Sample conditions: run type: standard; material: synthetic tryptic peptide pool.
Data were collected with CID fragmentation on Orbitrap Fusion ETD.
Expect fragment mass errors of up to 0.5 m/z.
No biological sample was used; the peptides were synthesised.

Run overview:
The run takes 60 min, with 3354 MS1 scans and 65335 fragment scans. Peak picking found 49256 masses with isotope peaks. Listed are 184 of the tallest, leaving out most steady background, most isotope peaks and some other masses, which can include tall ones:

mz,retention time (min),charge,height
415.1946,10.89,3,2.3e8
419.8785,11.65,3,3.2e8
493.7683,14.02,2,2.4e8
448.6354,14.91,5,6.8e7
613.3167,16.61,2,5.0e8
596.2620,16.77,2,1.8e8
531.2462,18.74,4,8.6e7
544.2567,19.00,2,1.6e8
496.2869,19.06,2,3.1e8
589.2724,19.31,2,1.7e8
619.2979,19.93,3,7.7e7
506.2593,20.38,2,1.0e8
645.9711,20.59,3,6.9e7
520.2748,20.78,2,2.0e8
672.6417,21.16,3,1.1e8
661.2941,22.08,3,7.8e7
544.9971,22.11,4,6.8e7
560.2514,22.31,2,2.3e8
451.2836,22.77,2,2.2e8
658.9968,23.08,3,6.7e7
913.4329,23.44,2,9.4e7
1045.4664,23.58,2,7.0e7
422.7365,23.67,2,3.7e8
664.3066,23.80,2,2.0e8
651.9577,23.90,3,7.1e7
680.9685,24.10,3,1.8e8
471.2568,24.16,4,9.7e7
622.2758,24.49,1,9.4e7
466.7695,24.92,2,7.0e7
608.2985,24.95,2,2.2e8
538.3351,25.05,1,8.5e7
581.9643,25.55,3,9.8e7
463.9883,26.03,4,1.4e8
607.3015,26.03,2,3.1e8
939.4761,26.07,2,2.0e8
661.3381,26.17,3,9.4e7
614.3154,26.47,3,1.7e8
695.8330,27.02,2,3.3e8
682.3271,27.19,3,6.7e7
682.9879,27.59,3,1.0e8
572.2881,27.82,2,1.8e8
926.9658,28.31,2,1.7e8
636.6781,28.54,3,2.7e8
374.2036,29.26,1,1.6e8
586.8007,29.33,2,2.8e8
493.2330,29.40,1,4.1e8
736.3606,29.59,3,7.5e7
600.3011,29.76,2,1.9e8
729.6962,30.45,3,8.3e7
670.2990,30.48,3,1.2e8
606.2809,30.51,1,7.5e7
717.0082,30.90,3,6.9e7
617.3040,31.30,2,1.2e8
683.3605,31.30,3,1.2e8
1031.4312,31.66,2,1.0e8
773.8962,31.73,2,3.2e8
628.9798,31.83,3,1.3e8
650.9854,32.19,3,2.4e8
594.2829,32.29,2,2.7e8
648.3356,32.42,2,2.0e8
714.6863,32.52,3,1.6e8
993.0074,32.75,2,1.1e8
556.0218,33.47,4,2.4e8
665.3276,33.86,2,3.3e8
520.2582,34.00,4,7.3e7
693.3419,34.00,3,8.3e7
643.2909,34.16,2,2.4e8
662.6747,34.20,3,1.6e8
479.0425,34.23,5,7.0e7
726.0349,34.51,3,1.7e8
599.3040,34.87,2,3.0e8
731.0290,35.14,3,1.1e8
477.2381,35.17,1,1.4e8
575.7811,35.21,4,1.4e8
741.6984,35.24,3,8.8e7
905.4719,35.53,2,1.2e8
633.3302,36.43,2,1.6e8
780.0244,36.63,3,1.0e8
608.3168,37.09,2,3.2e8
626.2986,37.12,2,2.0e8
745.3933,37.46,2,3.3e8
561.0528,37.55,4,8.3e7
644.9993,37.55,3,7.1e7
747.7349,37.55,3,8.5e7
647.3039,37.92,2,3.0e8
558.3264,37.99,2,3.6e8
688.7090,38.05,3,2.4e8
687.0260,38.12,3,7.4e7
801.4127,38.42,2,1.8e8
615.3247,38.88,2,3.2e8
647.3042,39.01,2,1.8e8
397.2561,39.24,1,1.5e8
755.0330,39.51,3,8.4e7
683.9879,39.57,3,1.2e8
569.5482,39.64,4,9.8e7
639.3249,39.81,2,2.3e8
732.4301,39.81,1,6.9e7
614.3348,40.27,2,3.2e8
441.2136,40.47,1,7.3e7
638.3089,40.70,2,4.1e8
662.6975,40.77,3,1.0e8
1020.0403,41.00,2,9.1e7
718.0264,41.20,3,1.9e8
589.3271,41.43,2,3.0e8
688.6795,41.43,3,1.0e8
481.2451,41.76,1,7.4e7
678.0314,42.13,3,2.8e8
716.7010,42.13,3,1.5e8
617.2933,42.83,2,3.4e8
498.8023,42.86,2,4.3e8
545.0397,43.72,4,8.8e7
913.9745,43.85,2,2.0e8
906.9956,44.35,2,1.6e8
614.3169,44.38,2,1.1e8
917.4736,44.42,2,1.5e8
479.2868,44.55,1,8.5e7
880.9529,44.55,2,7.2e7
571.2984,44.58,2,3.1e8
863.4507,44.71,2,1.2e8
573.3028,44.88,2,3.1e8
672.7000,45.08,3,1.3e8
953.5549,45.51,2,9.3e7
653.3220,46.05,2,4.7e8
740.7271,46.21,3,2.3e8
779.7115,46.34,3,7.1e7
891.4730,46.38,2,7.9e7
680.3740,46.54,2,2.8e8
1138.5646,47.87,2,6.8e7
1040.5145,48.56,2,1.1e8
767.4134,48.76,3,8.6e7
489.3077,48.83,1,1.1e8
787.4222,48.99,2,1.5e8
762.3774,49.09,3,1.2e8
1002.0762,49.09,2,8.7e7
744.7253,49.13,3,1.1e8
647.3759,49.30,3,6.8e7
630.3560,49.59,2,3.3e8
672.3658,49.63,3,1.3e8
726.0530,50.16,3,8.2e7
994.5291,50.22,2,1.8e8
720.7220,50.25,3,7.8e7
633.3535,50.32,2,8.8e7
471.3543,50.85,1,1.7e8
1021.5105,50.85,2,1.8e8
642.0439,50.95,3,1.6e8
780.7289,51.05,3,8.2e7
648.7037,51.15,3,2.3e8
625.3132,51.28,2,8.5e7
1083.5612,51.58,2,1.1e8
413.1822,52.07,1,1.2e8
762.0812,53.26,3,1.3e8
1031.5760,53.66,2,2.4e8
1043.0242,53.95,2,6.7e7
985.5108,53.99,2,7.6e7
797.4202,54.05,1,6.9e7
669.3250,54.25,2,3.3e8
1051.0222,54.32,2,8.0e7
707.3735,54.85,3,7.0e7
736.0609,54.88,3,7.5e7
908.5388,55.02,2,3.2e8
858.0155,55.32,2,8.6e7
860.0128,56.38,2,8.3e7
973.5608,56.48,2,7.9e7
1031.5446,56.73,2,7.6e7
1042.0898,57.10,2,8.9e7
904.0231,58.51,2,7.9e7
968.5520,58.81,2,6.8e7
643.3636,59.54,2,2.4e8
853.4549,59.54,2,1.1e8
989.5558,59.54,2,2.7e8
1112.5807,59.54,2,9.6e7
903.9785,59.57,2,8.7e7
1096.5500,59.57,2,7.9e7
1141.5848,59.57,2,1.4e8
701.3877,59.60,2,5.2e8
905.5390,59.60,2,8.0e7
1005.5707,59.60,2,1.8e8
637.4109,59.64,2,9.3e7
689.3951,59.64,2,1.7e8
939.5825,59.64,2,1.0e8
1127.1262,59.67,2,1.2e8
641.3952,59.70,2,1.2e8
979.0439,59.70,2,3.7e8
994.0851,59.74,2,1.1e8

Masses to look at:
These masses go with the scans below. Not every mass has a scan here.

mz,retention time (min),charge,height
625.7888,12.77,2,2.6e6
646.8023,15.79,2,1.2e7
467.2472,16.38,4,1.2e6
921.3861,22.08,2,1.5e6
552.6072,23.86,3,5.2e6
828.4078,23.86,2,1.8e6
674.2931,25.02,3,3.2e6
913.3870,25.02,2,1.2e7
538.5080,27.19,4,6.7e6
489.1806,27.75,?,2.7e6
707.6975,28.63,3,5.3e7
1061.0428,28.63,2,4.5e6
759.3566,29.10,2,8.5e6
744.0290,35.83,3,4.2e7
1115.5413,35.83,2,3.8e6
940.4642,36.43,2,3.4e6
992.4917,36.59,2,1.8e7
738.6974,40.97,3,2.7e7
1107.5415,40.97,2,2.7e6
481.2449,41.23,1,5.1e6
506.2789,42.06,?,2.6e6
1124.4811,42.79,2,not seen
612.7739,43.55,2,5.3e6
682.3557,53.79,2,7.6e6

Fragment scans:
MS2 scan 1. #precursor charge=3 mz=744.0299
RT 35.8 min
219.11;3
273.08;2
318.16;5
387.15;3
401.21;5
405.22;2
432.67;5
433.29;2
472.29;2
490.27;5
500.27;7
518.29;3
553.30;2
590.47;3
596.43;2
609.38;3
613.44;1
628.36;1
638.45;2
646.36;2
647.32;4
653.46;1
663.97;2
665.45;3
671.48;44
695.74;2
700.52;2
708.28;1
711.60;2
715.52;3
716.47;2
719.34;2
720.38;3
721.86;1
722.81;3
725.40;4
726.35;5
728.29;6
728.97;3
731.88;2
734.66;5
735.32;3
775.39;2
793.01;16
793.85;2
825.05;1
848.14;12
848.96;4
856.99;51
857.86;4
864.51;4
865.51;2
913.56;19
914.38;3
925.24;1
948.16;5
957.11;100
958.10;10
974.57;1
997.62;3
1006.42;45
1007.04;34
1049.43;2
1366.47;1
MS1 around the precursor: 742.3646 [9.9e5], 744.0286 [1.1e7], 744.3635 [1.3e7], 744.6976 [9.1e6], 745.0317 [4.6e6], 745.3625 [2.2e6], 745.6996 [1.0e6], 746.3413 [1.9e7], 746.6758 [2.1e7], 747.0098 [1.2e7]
Top candidate: AFVSIQEEM[+15.9949]AEDPLTYKSR (very high, 99%)
Fragment assignments: b2 at 219.11, b3 at 318.16, b4-H2O at 387.15, b4 at 405.22, y7(2+) at 432.67, b5-H2O at 500.27, b5 at 518.29, y10(2+) at 590.47, y16(3+) at 638.45, b6 at 646.36, y11(2+) at 663.97, y17(3+) at 671.48, y12(2+) at 728.29, y13(2+) at 793.01, y14-H2O(2+) at 848.14, y14(2+) at 856.99, y7 at 864.51, y7 iso1 at 865.51, y15(2+) at 913.56, y16(2+) at 957.11, y17-H2O(2+) at 997.62, y17(2+) at 1006.42

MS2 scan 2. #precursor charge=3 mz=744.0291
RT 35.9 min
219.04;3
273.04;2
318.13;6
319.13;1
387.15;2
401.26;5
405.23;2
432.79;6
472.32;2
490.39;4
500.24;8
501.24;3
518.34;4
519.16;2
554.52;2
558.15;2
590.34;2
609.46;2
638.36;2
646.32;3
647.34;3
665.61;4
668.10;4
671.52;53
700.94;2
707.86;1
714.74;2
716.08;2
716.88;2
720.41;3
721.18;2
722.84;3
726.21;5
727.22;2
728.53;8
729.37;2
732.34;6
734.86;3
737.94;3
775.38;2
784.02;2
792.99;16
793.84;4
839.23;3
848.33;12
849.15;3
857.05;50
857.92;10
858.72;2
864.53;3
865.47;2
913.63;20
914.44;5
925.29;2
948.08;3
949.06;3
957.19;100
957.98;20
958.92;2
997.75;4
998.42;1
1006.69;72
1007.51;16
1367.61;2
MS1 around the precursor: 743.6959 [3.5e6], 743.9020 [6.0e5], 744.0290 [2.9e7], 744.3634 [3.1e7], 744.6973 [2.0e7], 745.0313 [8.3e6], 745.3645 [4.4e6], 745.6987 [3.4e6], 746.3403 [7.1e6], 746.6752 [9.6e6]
The same precursor as scan 1 and at about the same time. Shared peaks include that scan's y12(2+), y13(2+), y14(2+), y15(2+), y16(2+), y16(3+), y17(2+) and y17(3+).
Top candidate: AFVSIQEEM[+15.9949]AEDPLTYKSR (very high, 99%)
Fragment assignments: b2 at 219.04, b3 at 318.13, b4-H2O at 387.15, y7(2+) at 432.79, b5-H2O at 500.24, b5-H2O iso1 at 501.24, b5 at 518.34, b5 iso1 at 519.16, y15(3+) at 609.46, y16(3+) at 638.36, b6 at 646.32, y17(3+) at 671.52, y12(2+) at 728.53, b13(2+) at 732.34, y13(2+) at 792.99, y14-NH3(2+) or y14-H2O(2+) at 848.33, y14(2+) at 857.05, y7 at 864.53, y7 iso1 at 865.47, y15(2+) at 913.63, y16-H2O(2+) at 948.08, y16(2+) at 957.19, y17(2+) at 1006.69

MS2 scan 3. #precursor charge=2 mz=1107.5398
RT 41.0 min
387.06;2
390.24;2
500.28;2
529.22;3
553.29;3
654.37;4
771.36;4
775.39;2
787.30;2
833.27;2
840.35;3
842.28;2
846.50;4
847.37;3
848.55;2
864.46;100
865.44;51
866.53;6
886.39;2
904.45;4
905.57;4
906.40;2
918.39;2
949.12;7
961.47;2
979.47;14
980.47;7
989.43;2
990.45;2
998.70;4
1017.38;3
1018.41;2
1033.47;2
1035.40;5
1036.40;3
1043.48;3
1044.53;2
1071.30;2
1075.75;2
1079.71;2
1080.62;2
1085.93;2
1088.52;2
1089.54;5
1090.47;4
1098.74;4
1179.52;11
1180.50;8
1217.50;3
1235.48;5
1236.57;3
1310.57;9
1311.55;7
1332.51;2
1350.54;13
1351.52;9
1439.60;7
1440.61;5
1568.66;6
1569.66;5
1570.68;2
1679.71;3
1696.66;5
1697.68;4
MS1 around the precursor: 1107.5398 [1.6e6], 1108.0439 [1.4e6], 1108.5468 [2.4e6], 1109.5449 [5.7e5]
Compared with scan 2, the neutral mass is about 16.00 Da lighter. The peaks in common include scan 2's y7. Moved by the same mass, divided by the ion's charge: scan 2's y15(2+) to 905.57, y16(2+) to 949.12.
Top candidate: AFVSIQEEMAEDPLTYKSR (very high, 99%)
Fragment assignments: y3 at 390.24, b5-H2O at 500.28, y4 at 553.29, y5 at 654.37, b7 at 775.39, y7-H2O at 846.50, y7 at 864.46, y7 iso1 at 865.44, b8-H2O at 886.39, b8 at 904.45, y15(2+) at 905.57, y16(2+) at 949.12, y8-H2O at 961.47, y8 at 979.47, y8 iso1 at 980.47, y17-H2O(2+) at 989.43, b9-H2O at 1017.38, b9 at 1035.40, b9 iso1 at 1036.40, b10-H2O at 1088.52, b10-NH3 at 1089.54, y10 at 1179.52, y10 iso1 at 1180.50, b11-H2O at 1217.50, b11 at 1235.48, b11 iso1 at 1236.57, y11 at 1310.57, y11 iso1 at 1311.55, b12-H2O at 1332.51, b12 at 1350.54, b12 iso1 at 1351.52, y12 at 1439.60, y12 iso1 at 1440.61, y13 at 1568.66, y13 iso1 at 1569.66, y14-NH3 at 1679.71, y14 at 1696.66, y14 iso1 at 1697.68

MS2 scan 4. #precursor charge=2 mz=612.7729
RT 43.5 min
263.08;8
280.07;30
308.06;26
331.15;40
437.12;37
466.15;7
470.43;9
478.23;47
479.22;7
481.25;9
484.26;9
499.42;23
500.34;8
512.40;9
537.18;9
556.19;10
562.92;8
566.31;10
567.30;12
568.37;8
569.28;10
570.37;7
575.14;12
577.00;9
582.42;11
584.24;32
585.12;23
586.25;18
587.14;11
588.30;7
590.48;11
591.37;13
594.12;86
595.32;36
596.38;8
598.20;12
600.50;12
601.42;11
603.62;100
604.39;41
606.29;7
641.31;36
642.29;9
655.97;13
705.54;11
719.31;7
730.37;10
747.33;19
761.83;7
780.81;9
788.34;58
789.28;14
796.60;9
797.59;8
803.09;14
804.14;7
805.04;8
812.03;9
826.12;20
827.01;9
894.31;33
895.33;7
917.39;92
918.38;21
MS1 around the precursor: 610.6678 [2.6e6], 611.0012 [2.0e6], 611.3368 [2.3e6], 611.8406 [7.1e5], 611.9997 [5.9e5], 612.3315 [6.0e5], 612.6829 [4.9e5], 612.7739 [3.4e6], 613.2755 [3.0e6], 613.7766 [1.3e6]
Top candidate: C[+57.0215]FEFYFPSK (very high, 99%)
Fragment assignments: a2 at 280.07, b2 at 308.06, y3 at 331.15, b3 at 437.12, y4 at 478.23, y4 iso1 at 479.22, a4 at 556.19, b4 at 584.24, precursor-H2O(2+) at 603.62, y5 at 641.31, y5 iso1 at 642.29, a5 at 719.31, b5 at 747.33, y6 at 788.34, y6 iso1 at 789.28, b6 at 894.31, b6 iso1 at 895.33, y7 at 917.39, y7 iso1 at 918.38

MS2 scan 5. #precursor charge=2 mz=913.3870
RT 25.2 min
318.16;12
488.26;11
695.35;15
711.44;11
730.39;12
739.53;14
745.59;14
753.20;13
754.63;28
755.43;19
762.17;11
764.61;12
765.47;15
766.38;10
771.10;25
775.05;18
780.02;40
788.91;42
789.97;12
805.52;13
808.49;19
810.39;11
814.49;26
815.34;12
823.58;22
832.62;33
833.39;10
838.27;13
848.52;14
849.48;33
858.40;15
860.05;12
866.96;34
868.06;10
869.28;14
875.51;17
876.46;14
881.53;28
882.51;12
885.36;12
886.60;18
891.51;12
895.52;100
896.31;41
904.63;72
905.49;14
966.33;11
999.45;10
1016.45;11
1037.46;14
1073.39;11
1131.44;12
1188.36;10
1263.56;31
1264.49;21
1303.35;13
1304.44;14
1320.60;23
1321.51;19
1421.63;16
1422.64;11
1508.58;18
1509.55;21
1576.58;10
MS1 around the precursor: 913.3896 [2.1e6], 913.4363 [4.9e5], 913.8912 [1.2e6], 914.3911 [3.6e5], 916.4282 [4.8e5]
Top candidate: MWSTGPEARDGDSSVSSG (very high, 99%)
Fragment assignments: b2 at 318.16, b4-H2O at 488.26, y8 at 695.35, y15(2+) at 711.44, b15-H2O(2+) at 780.02, b15(2+) at 788.91, y9 at 810.39, b16(2+) at 832.62, precursor-H2O(2+) at 904.63, y10 at 966.33, b9-NH3 at 999.45, b9 at 1016.45, y11 at 1037.46, b10 at 1131.44, y13 at 1263.56, y13 iso1 at 1264.49, y14 at 1320.60, y14 iso1 at 1321.51, y15 at 1421.63, y15 iso1 at 1422.64, y16 at 1508.58, y16 iso1 at 1509.55, b15 at 1576.58

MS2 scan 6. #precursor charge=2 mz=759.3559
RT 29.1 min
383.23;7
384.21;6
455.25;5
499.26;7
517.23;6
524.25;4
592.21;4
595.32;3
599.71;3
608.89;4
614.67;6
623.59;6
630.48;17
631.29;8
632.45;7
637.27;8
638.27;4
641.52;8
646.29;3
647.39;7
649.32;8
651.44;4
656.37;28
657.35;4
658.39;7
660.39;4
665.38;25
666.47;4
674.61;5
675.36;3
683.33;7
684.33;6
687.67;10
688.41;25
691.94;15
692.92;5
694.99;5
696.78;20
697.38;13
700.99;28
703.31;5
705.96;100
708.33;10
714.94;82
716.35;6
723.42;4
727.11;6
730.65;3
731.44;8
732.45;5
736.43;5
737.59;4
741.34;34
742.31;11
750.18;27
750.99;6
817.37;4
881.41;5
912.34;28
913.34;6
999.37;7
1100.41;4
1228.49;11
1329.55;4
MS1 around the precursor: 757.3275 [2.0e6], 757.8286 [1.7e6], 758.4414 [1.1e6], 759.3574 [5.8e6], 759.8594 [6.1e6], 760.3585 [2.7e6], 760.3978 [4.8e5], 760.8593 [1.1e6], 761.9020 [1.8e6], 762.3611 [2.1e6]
Top candidate: LHC[+57.0215]PEAGFSTQTVA (very high, 99%)
Fragment assignments: b5 at 637.27, b5 iso1 at 638.27, b12-H2O(2+) at 656.37, b12(2+) at 665.38, b13-H2O(2+) at 705.96, b6 at 708.33, b13(2+) at 714.94, precursor-H2O(2+) at 750.18, y9 at 881.41, b8 at 912.34, b8 iso1 at 913.34, b9 at 999.37, b10 at 1100.41, b11 at 1228.49, b12 at 1329.55

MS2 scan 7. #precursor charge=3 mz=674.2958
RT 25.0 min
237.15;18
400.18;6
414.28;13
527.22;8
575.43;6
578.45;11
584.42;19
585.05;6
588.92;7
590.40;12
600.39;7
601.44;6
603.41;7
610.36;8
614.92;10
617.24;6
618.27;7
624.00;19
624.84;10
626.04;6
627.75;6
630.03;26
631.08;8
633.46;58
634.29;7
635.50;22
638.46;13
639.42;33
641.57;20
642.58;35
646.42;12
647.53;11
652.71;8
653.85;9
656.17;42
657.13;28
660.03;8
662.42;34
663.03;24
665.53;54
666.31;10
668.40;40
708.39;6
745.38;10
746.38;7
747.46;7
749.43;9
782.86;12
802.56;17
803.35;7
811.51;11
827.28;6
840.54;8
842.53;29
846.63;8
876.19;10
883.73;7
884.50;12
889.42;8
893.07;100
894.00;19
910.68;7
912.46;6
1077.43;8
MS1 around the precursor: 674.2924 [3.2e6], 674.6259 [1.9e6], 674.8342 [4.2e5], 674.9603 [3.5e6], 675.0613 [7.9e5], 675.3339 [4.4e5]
Top candidate: VHTGESPHVC[+57.0215]GDC[+57.0215]GKFFS (very high, 98%)
Fragment assignments: b2 at 237.15, y3 at 400.18, y10(2+) at 588.92, b12-H2O(2+) at 630.03, y17(3+) at 641.57, precursor-H2O(3+) at 668.40, b7 at 708.39, y6 at 745.38, y13(2+) at 749.43, b15-H2O(2+) at 802.56, b15(2+) at 811.51, y15(2+) at 842.53, y16(2+) at 893.07, y9 at 1077.43

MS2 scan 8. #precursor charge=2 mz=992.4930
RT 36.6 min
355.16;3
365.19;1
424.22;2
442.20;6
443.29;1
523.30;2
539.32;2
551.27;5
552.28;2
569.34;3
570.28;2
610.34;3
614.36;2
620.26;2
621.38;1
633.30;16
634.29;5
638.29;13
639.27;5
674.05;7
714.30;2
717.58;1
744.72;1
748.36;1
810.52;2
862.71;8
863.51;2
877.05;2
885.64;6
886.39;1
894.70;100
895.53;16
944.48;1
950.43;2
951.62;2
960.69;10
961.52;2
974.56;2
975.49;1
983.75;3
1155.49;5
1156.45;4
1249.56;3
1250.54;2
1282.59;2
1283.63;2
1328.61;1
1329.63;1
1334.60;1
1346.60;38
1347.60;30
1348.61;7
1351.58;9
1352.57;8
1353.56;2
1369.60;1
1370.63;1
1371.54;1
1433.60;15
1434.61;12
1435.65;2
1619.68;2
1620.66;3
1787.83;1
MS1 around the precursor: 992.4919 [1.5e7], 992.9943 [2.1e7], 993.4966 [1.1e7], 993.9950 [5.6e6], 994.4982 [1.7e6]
Top candidate: PVPAWSPPTTTTDPM[+15.9949]LEK (high, 90%)
Fragment assignments: b4 at 365.19, b5 at 551.27, b5 iso1 at 552.28, a6 at 610.34, b6-H2O at 620.26, b6-H2O iso1 at 621.38, y5 at 633.30, y5 iso1 at 634.29, b6 at 638.29, b6 iso1 at 639.27, y12(2+) at 674.05, y6 at 748.36, y16(2+) at 894.70, y8 at 950.43, y11 at 1249.56, y11 iso1 at 1250.54, y12-H2O at 1328.61, y12 at 1346.60, y12 iso1 at 1347.60, b13 at 1351.58, b13 iso1 at 1352.57, y13 at 1433.60, y13 iso1 at 1434.61, y14 at 1619.68

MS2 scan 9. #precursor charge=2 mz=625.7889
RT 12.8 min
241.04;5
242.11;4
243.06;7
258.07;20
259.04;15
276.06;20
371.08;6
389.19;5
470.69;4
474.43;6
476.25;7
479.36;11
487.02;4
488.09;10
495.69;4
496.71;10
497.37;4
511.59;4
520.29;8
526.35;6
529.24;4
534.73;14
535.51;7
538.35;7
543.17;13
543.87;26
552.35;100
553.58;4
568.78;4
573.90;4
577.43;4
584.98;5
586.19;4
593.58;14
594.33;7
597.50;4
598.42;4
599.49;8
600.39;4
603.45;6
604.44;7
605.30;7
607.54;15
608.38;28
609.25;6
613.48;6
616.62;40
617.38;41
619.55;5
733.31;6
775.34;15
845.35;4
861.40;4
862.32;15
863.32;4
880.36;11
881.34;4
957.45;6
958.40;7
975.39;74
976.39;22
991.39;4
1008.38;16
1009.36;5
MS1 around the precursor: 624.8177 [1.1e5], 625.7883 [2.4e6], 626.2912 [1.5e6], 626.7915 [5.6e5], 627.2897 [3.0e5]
Top candidate: NQQKM[+15.9949]ESIQE (very high, 99%)
Fragment assignments: b2 at 243.06, y2-H2O at 258.07, y2 at 276.06, b3 at 371.08, y3 at 389.19, y4 at 476.25, b9(2+) at 552.35, y9(2+) at 568.78, precursor-H2O(2+) at 616.62, b6 at 775.34, b7-NH3 at 845.35, b7 at 862.32, y7 at 880.36, y7 iso1 at 881.34, b8-H2O at 957.45, b8-NH3 at 958.40, b8 at 975.39, b8 iso1 at 976.39, y8-NH3 at 991.39, y8 at 1008.38, y8 iso1 at 1009.36

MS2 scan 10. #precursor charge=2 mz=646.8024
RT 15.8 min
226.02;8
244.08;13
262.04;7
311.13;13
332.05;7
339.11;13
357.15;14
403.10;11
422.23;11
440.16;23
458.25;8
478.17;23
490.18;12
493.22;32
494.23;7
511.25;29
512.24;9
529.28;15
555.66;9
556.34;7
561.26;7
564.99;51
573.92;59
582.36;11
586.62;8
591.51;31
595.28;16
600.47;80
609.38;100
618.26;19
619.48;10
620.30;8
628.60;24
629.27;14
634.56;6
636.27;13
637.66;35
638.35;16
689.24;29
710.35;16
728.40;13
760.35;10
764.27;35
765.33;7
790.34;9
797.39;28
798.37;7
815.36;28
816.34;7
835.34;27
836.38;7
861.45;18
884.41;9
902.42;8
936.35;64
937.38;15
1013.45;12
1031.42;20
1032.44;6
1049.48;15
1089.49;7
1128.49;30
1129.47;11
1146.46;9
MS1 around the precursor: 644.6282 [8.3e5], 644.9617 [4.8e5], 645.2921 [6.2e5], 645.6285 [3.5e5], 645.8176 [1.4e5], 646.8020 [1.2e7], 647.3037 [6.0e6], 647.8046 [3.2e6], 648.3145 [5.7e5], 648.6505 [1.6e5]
Top candidate: ENITAKASSEDAG (very high, 99%)
Fragment assignments: b2-H2O at 226.02, b2 at 244.08, y3 at 262.04, b3-H2O at 339.11, b3 at 357.15, b4-H2O at 440.16, b4 at 458.25, y5 at 478.17, b5-H2O at 511.25, b5 at 529.28, y6 at 564.99, b11(2+) at 573.92, y12(2+) at 582.36, b12(2+) at 609.38, a6 at 629.27, y7 at 636.27, precursor-H2O(2+) at 637.66, b7-H2O at 710.35, b7 at 728.40, y8 at 764.27, y8 iso1 at 765.33, b8-H2O at 797.39, b8 at 815.36, b8 iso1 at 816.34, y9 at 835.34, y9 iso1 at 836.38, b9-H2O at 884.41, b9 at 902.42, y10 at 936.35, y10 iso1 at 937.38, b10-H2O at 1013.45, b10 at 1031.42, y11 at 1049.48, b11-H2O at 1128.49, b11 at 1146.46

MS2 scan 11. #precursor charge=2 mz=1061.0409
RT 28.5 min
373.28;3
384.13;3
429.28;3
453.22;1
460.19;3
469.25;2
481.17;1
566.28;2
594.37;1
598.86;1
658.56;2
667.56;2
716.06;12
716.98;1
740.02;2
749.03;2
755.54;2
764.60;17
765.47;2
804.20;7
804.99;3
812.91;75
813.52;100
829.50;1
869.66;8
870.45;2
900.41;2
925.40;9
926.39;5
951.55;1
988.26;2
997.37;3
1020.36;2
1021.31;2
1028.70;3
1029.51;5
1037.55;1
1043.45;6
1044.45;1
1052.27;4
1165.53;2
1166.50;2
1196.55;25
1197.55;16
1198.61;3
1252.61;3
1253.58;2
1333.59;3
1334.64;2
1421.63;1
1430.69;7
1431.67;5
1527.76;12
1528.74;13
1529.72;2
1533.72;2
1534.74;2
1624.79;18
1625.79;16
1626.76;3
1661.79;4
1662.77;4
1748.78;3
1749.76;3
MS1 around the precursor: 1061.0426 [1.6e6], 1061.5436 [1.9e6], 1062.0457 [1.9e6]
Top candidate: YGYLPPPHPAQAQLQSPEK (very high, 99%)
Fragment assignments: y3 at 373.28, b3 at 384.13, y4 at 460.19, a5 at 566.28, y13(2+) at 716.06, y14(2+) at 764.60, y15(2+) at 812.91, y7 at 829.50, y16(2+) at 869.66, y8 at 900.41, b8 at 925.40, b8 iso1 at 926.39, y11 at 1196.55, y11 iso1 at 1197.55, y12 at 1333.59, y12 iso1 at 1334.64, y13 at 1430.69, y13 iso1 at 1431.67, y14 at 1527.76, y14 iso1 at 1528.74, b14 at 1533.72, b14 iso1 at 1534.74, y15 at 1624.79, y15 iso1 at 1625.79, b15 at 1661.79, b15 iso1 at 1662.77, b16 at 1748.78, b16 iso1 at 1749.76

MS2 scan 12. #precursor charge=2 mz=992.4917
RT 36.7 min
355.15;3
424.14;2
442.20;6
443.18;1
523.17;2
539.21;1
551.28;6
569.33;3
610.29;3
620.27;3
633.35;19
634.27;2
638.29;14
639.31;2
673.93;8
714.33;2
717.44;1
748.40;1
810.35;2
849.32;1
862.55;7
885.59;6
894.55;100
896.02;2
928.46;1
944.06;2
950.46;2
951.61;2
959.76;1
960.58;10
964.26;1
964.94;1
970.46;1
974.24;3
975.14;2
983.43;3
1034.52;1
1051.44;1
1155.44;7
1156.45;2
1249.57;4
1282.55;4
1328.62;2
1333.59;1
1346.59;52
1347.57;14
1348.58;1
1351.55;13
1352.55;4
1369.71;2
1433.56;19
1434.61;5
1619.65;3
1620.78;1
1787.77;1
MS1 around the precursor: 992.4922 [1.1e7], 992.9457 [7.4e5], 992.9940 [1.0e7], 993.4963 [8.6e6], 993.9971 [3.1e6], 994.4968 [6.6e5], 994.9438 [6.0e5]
The same precursor as scan 8 and at about the same time. Shared peaks include scan 8's y6, y8, y11, y12, y12(2+), y13, y14 and y16(2+).
Top candidate: PVPAWSPPTTTTDPM[+15.9949]LEK (very high, 99%)
Fragment assignments: a5 at 523.17, b5 at 551.28, a6 at 610.29, b6-H2O at 620.27, y5 at 633.35, y5 iso1 at 634.27, b6 at 638.29, b6 iso1 at 639.31, y12(2+) at 673.93, y6 at 748.40, y14(2+) at 810.35, y7 at 849.32, y16-H2O(2+) at 885.59, y16(2+) at 894.55, y17(2+) at 944.06, y8 at 950.46, precursor-H2O(2+) at 983.43, b10 at 1034.52, y11 at 1249.57, y12-H2O at 1328.62, b13-H2O at 1333.59, y12 at 1346.59, y12 iso1 at 1347.57, b13 at 1351.55, b13 iso1 at 1352.55, y13 at 1433.56, y13 iso1 at 1434.61, y14 at 1619.65, y14 iso1 at 1620.78

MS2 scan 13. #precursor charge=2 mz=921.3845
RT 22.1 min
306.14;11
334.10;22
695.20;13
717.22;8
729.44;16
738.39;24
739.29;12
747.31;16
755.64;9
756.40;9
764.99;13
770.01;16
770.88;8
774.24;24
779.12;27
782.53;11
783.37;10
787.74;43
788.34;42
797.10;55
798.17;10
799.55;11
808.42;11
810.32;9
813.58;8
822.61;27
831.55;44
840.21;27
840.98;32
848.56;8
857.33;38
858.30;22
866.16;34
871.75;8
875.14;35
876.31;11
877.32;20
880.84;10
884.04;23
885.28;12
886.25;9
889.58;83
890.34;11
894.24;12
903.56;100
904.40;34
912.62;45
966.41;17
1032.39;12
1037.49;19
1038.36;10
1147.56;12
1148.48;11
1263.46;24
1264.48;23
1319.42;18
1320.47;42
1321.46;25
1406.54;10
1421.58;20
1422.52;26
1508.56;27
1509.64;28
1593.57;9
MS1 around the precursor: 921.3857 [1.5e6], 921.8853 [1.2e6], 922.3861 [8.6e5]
Relative to scan 5, this peptide measures about 16.00 Da heavier. Shared peaks include scan 5's y8, y9, y10, y11, y13, y14, y15 and y16. Shifted by that mass, divided by the ion's charge: scan 5's b2 to 334.10, b9 to 1032.39, b10 to 1147.56, b15(2+) to 797.10.
Top candidate: M[+15.9949]WSTGPEARDGDSSVSSG (very high, 98%)
Fragment assignments: a2 at 306.14, b2 at 334.10, y8 at 695.20, b14(2+) at 747.31, b15(2+) at 797.10, y9 at 810.32, b17(2+) at 884.04, precursor-H2O(2+) at 912.62, y10 at 966.41, b9 at 1032.39, y11 at 1037.49, y11 iso1 at 1038.36, b10 at 1147.56, y13 at 1263.46, y13 iso1 at 1264.48, b12 at 1319.42, y14 at 1320.47, y14 iso1 at 1321.46, b13 at 1406.54, y15 at 1421.58, y16 at 1508.56, y16 iso1 at 1509.64

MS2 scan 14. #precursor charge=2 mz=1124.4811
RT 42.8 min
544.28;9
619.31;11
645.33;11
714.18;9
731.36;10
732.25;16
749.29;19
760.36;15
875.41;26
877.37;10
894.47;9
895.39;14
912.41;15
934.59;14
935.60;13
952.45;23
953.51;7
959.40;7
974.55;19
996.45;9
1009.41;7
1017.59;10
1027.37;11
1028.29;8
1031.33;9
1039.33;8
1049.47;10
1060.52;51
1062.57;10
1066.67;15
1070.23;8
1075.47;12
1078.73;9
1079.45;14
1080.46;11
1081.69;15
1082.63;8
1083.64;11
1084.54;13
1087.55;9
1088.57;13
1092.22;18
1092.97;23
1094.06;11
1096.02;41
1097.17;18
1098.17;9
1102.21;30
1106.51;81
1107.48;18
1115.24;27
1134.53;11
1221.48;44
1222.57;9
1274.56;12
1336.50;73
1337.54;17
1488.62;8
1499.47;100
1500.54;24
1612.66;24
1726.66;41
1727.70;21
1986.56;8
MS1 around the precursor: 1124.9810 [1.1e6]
Top candidate: DGSYVNLYDSC[+57.0215]VDDTWNPK (very high, 99%)
Fragment assignments: y4 at 544.28, b6-NH3 at 619.31, y5 at 645.33, b7-H2O at 731.36, b7-NH3 at 732.25, b7 at 749.29, y6 at 760.36, y7 at 875.41, b8-H2O at 894.47, b8-NH3 at 895.39, b8 at 912.41, y8 at 974.55, b9-H2O at 1009.41, b9 at 1027.37, b9 iso1 at 1028.29, precursor-H2O(2+) at 1115.24, y9 at 1134.53, y10 at 1221.48, y10 iso1 at 1222.57, b11 at 1274.56, y11 at 1336.50, y11 iso1 at 1337.54, b13 at 1488.62, y12 at 1499.47, y12 iso1 at 1500.54, y13 at 1612.66, y14 at 1726.66, y14 iso1 at 1727.70

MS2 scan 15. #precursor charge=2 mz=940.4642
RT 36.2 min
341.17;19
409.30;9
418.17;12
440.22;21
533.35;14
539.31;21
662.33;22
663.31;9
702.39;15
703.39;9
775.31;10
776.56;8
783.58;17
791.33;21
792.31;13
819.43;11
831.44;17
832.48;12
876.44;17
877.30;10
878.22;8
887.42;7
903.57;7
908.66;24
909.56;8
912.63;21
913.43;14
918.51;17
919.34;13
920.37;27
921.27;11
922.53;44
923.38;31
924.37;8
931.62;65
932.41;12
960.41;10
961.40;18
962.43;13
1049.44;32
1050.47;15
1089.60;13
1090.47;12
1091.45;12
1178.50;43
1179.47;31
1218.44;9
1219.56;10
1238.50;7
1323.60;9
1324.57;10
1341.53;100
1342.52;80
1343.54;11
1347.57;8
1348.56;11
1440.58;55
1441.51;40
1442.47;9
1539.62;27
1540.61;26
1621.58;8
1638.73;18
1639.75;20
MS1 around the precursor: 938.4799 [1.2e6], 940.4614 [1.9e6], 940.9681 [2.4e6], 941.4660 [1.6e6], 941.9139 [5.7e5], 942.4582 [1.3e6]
Top candidate: LQVVVYEEEEEDGTLK (very high, 99%)
Fragment assignments: b3 at 341.17, y4 at 418.17, b4 at 440.22, y5 at 533.35, b5 at 539.31, y6 at 662.33, y6 iso1 at 663.31, b6 at 702.39, y7 at 791.33, y7 iso1 at 792.31, b7 at 831.44, b7 iso1 at 832.48, y8 at 920.37, y8 iso1 at 921.27, precursor-H2O(2+) at 931.62, b8 at 960.41, y9 at 1049.44, y9 iso1 at 1050.47, b9 at 1089.60, y10 at 1178.50, y10 iso1 at 1179.47, b10 at 1218.44, y11 at 1341.53, y11 iso1 at 1342.52, b11 at 1347.57, y12 at 1440.58, y12 iso1 at 1441.51, y13 at 1539.62, y13 iso1 at 1540.61, y14-NH3 at 1621.58, y14 at 1638.73, y14 iso1 at 1639.75

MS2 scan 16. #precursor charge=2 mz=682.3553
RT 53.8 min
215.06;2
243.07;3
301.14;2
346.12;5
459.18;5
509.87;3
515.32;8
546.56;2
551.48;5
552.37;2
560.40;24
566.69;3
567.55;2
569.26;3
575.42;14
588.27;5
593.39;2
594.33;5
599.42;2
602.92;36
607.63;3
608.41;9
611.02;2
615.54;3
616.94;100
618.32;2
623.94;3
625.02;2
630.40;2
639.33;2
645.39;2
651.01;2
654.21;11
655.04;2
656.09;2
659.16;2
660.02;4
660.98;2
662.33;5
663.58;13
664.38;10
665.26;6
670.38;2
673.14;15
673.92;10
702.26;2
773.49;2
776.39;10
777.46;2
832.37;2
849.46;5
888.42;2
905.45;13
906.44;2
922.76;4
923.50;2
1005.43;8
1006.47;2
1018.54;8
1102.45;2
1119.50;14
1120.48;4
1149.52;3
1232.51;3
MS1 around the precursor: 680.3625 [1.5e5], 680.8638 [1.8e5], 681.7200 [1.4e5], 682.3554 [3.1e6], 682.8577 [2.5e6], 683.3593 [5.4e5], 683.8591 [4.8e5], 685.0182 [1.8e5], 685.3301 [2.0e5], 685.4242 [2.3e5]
Top candidate: DVMLENFRNLL (very high, 99%)
Fragment assignments: b2 at 215.06, b3 at 346.12, b4 at 459.18, y8(2+) at 509.87, y4 at 515.32, b9(2+) at 560.40, y9(2+) at 575.42, b5 at 588.27, b10(2+) at 616.94, y5-NH3 at 645.39, y5 at 662.33, precursor-H2O(2+) at 673.14, b6 at 702.26, y6 at 776.39, y6 iso1 at 777.46, b7-NH3 at 832.37, b7 at 849.46, y7 at 905.45, y7 iso1 at 906.44, b8 at 1005.43, b8 iso1 at 1006.47, y8 at 1018.54, b9-NH3 at 1102.45, b9 at 1119.50, b9 iso1 at 1120.48, y9 at 1149.52, b10 at 1232.51

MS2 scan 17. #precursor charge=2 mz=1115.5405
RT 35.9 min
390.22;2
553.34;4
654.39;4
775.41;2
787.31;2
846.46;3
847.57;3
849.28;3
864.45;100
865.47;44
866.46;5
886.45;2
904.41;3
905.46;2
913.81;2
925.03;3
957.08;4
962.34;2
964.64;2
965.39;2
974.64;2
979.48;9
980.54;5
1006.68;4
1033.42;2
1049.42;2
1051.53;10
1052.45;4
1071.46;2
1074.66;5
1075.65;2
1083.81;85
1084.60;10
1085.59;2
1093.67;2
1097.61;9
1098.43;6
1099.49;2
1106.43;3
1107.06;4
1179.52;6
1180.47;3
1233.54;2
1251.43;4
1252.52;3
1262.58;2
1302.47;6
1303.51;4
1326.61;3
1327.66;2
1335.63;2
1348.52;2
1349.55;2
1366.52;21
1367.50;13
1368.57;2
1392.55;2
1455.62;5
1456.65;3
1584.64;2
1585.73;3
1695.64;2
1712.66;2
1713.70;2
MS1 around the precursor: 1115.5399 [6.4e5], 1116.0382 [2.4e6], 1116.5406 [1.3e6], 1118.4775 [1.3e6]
Same neutral mass as scan 2, at another charge and at about the same time. Recurring here: that scan's y7, y16(2+) and y17(2+).
Top candidate: AFVSIQEEM[+15.9949]AEDPLTYKSR (very high, 99%)
Fragment assignments: y3 at 390.22, y4 at 553.34, y5 at 654.39, b7 at 775.41, y7-H2O at 846.46, y7 at 864.45, y7 iso1 at 865.47, b8 at 904.41, y16(2+) at 957.08, y8 at 979.48, y8 iso1 at 980.54, y17(2+) at 1006.68, b9-H2O at 1033.42, b9 at 1051.53, b9 iso1 at 1052.45, precursor-H2O(2+) at 1106.43, y10 at 1179.52, y10 iso1 at 1180.47, b11-H2O at 1233.54, b11 at 1251.43, b11 iso1 at 1252.52, y11 at 1326.61, y11 iso1 at 1327.66, b12-H2O at 1348.52, b12 at 1366.52, b12 iso1 at 1367.50, y12 at 1455.62, y12 iso1 at 1456.65, y13 at 1584.64

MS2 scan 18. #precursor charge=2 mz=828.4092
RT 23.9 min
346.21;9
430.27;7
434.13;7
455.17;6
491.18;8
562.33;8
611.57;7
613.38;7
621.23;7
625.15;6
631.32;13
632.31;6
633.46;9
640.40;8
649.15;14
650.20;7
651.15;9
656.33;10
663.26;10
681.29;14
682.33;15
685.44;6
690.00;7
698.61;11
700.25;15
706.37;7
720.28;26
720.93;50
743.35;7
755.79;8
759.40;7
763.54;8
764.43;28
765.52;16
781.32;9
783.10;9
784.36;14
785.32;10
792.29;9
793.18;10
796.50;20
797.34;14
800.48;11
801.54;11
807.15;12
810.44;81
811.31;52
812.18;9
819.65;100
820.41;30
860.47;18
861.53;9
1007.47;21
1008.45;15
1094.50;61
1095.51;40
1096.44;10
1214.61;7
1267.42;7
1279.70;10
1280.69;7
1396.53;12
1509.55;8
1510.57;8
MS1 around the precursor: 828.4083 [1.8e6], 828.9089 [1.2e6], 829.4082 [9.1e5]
Top candidate: SEC[+57.0215]GKSFTQNSGLIK (very high, 99%)
Fragment assignments: y4 at 430.27, b4 at 434.13, b5 at 562.33, y6-H2O at 613.38, a6 at 621.23, y6 at 631.32, y12(2+) at 640.40, b6 at 649.15, b6 iso1 at 650.20, y13(2+) at 720.28, y7 at 759.40, precursor-H2O(2+) at 819.65, y8 at 860.47, y8 iso1 at 861.53, y9 at 1007.47, y9 iso1 at 1008.45, y10 at 1094.50, y10 iso1 at 1095.51, y12 at 1279.70, y12 iso1 at 1280.69, b13 at 1396.53, b14 at 1509.55, b14 iso1 at 1510.57

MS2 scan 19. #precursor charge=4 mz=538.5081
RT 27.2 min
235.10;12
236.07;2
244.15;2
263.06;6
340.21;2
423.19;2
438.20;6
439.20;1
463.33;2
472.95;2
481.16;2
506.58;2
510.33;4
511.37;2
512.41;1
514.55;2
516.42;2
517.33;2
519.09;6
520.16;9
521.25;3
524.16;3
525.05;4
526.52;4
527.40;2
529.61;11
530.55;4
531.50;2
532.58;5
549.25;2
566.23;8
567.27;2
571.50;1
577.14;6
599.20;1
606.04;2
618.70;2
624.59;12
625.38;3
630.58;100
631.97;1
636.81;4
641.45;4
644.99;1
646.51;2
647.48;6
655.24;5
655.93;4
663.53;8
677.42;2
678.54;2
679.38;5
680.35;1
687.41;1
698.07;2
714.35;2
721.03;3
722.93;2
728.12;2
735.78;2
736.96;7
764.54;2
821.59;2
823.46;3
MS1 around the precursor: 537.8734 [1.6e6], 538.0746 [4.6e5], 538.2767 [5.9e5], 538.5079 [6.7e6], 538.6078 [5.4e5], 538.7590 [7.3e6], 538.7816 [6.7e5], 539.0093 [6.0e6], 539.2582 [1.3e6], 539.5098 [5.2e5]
Top candidate: YVC[+57.0215]SNSFSHNLYLQGHPK (very high, 99%)
Fragment assignments: a2 at 235.10, y2 at 244.15, b2 at 263.06, b3 at 423.19, y4 at 438.20, y4 iso1 at 439.20, y5 at 566.23, y5 iso1 at 567.27, y16(3+) at 630.58, y11(2+) at 647.48, b11(2+) at 655.24, y6 at 679.38, y6 iso1 at 680.35, y12(2+) at 721.03, b12(2+) at 736.96, y13(2+) at 764.54, y14(2+) at 821.59

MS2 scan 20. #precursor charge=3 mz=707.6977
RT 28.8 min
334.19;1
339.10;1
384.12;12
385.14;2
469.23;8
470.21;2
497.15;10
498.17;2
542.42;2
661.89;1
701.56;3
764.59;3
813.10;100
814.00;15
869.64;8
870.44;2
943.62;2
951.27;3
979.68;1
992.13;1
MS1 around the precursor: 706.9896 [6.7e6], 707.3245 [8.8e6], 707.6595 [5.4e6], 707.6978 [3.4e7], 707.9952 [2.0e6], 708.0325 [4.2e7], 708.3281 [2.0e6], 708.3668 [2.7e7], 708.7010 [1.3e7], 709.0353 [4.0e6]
Same neutral mass as scan 11, at another charge and at about the same time. Recurring here: scan 11's b3, y14(2+), y15(2+) and y16(2+).
Top candidate: YGYLPPPHPAQAQLQSPEK (high, 90%)
Fragment assignments: b3 at 384.12, b3 iso1 at 385.14, a4 at 469.23, b4 at 497.15, b4 iso1 at 498.17, y15(3+) at 542.42, y14(2+) at 764.59, y15(2+) at 813.10, y16(2+) at 869.64, y17(2+) at 951.27

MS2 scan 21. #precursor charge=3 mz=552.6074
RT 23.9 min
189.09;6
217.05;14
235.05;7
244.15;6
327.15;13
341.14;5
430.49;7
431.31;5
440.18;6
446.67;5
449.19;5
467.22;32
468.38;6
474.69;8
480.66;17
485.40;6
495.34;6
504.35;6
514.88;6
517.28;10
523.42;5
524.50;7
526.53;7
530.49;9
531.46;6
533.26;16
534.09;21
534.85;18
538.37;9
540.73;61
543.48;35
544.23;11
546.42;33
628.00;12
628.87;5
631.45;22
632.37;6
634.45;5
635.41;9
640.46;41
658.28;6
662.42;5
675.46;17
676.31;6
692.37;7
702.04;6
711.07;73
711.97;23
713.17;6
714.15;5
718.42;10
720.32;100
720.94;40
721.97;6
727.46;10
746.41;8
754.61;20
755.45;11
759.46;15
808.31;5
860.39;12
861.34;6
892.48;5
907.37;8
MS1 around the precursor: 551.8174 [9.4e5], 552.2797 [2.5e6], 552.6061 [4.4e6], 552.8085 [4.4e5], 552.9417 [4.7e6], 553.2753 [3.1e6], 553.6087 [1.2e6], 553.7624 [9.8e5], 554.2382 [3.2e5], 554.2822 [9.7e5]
The same neutral mass as scan 18, at another charge and at about the same time. Shared peaks include that scan's y7, y8, y12(2+) and y13(2+).
Top candidate: SEC[+57.0215]GKSFTQNSGLIK (very high, 99%)
Fragment assignments: a2 at 189.09, b2 at 217.05, b8(2+) at 449.19, y13(3+) at 480.66, y5 at 517.28, b5-H2O at 544.23, y6 or y12-H2O(2+) at 631.45, y12(2+) at 640.46, y13(2+) at 720.32, y7 at 759.46, y8 at 860.39, y8 iso1 at 861.34

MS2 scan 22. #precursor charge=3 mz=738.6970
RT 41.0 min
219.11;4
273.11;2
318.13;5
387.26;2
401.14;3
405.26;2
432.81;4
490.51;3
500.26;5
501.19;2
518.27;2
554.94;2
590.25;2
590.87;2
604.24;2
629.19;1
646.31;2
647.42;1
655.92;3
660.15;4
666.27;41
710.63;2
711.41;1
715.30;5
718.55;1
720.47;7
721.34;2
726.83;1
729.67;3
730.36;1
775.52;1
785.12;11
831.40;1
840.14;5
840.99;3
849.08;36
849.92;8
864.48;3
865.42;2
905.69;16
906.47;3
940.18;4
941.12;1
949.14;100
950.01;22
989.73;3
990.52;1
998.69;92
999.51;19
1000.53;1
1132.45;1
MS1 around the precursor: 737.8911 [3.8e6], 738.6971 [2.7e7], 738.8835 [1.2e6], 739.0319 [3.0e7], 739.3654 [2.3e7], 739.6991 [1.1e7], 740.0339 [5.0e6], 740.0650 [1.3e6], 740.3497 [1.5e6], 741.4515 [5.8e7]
Same neutral mass as scan 3, at another charge and at about the same time. Recurring here: scan 3's y7, y15(2+) and y16(2+).
Top candidate: AFVSIQEEMAEDPLTYKSR (very high, 99%)
Fragment assignments: b2 at 219.11, b3 at 318.13, y7(2+) at 432.81, b5-H2O at 500.26, b5-H2O iso1 at 501.19, b6 at 646.31, b6 iso1 at 647.42, y11(2+) at 655.92, y17(3+) at 666.27, y12(2+) at 720.47, y13(2+) at 785.12, y14(2+) at 849.08, y7 at 864.48, y7 iso1 at 865.42, y15(2+) at 905.69, y16-H2O(2+) at 940.18, y16(2+) at 949.14, y17(2+) at 998.69

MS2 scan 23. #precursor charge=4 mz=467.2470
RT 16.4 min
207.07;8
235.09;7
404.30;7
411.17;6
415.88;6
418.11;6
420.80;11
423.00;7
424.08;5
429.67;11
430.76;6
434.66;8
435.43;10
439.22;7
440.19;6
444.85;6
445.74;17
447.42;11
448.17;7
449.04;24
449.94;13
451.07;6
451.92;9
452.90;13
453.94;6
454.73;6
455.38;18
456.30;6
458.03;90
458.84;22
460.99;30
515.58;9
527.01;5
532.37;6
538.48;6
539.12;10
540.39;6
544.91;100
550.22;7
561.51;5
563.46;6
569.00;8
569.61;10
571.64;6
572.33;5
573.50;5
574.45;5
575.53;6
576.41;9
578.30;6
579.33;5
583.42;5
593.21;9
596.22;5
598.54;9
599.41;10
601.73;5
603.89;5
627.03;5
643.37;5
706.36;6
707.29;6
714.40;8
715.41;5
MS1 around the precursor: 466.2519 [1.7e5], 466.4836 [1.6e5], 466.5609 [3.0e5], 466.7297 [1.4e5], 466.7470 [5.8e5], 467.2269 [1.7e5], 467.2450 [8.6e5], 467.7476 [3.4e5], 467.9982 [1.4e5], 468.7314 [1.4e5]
Top candidate: not identified

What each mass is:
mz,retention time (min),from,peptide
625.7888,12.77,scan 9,NQQKM[+15.9949]ESIQE
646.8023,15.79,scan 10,ENITAKASSEDAG
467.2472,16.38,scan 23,no label
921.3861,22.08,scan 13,M[+15.9949]WSTGPEARDGDSSVSSG
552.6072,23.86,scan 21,SEC[+57.0215]GKSFTQNSGLIK
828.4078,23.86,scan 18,SEC[+57.0215]GKSFTQNSGLIK
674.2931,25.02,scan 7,VHTGESPHVC[+57.0215]GDC[+57.0215]GKFFS
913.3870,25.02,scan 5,MWSTGPEARDGDSSVSSG
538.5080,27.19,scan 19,YVC[+57.0215]SNSFSHNLYLQGHPK
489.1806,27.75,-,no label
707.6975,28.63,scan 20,YGYLPPPHPAQAQLQSPEK
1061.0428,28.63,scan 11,YGYLPPPHPAQAQLQSPEK
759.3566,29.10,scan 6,LHC[+57.0215]PEAGFSTQTVA
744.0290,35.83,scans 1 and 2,AFVSIQEEM[+15.9949]AEDPLTYKSR
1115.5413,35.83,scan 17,AFVSIQEEM[+15.9949]AEDPLTYKSR
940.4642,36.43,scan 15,LQVVVYEEEEEDGTLK
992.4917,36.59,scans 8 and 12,PVPAWSPPTTTTDPM[+15.9949]LEK
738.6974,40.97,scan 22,AFVSIQEEMAEDPLTYKSR
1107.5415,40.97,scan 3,AFVSIQEEMAEDPLTYKSR
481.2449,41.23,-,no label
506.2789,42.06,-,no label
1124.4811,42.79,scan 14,DGSYVNLYDSC[+57.0215]VDDTWNPK
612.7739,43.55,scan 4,C[+57.0215]FEFYFPSK
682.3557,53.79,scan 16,DVMLENFRNLL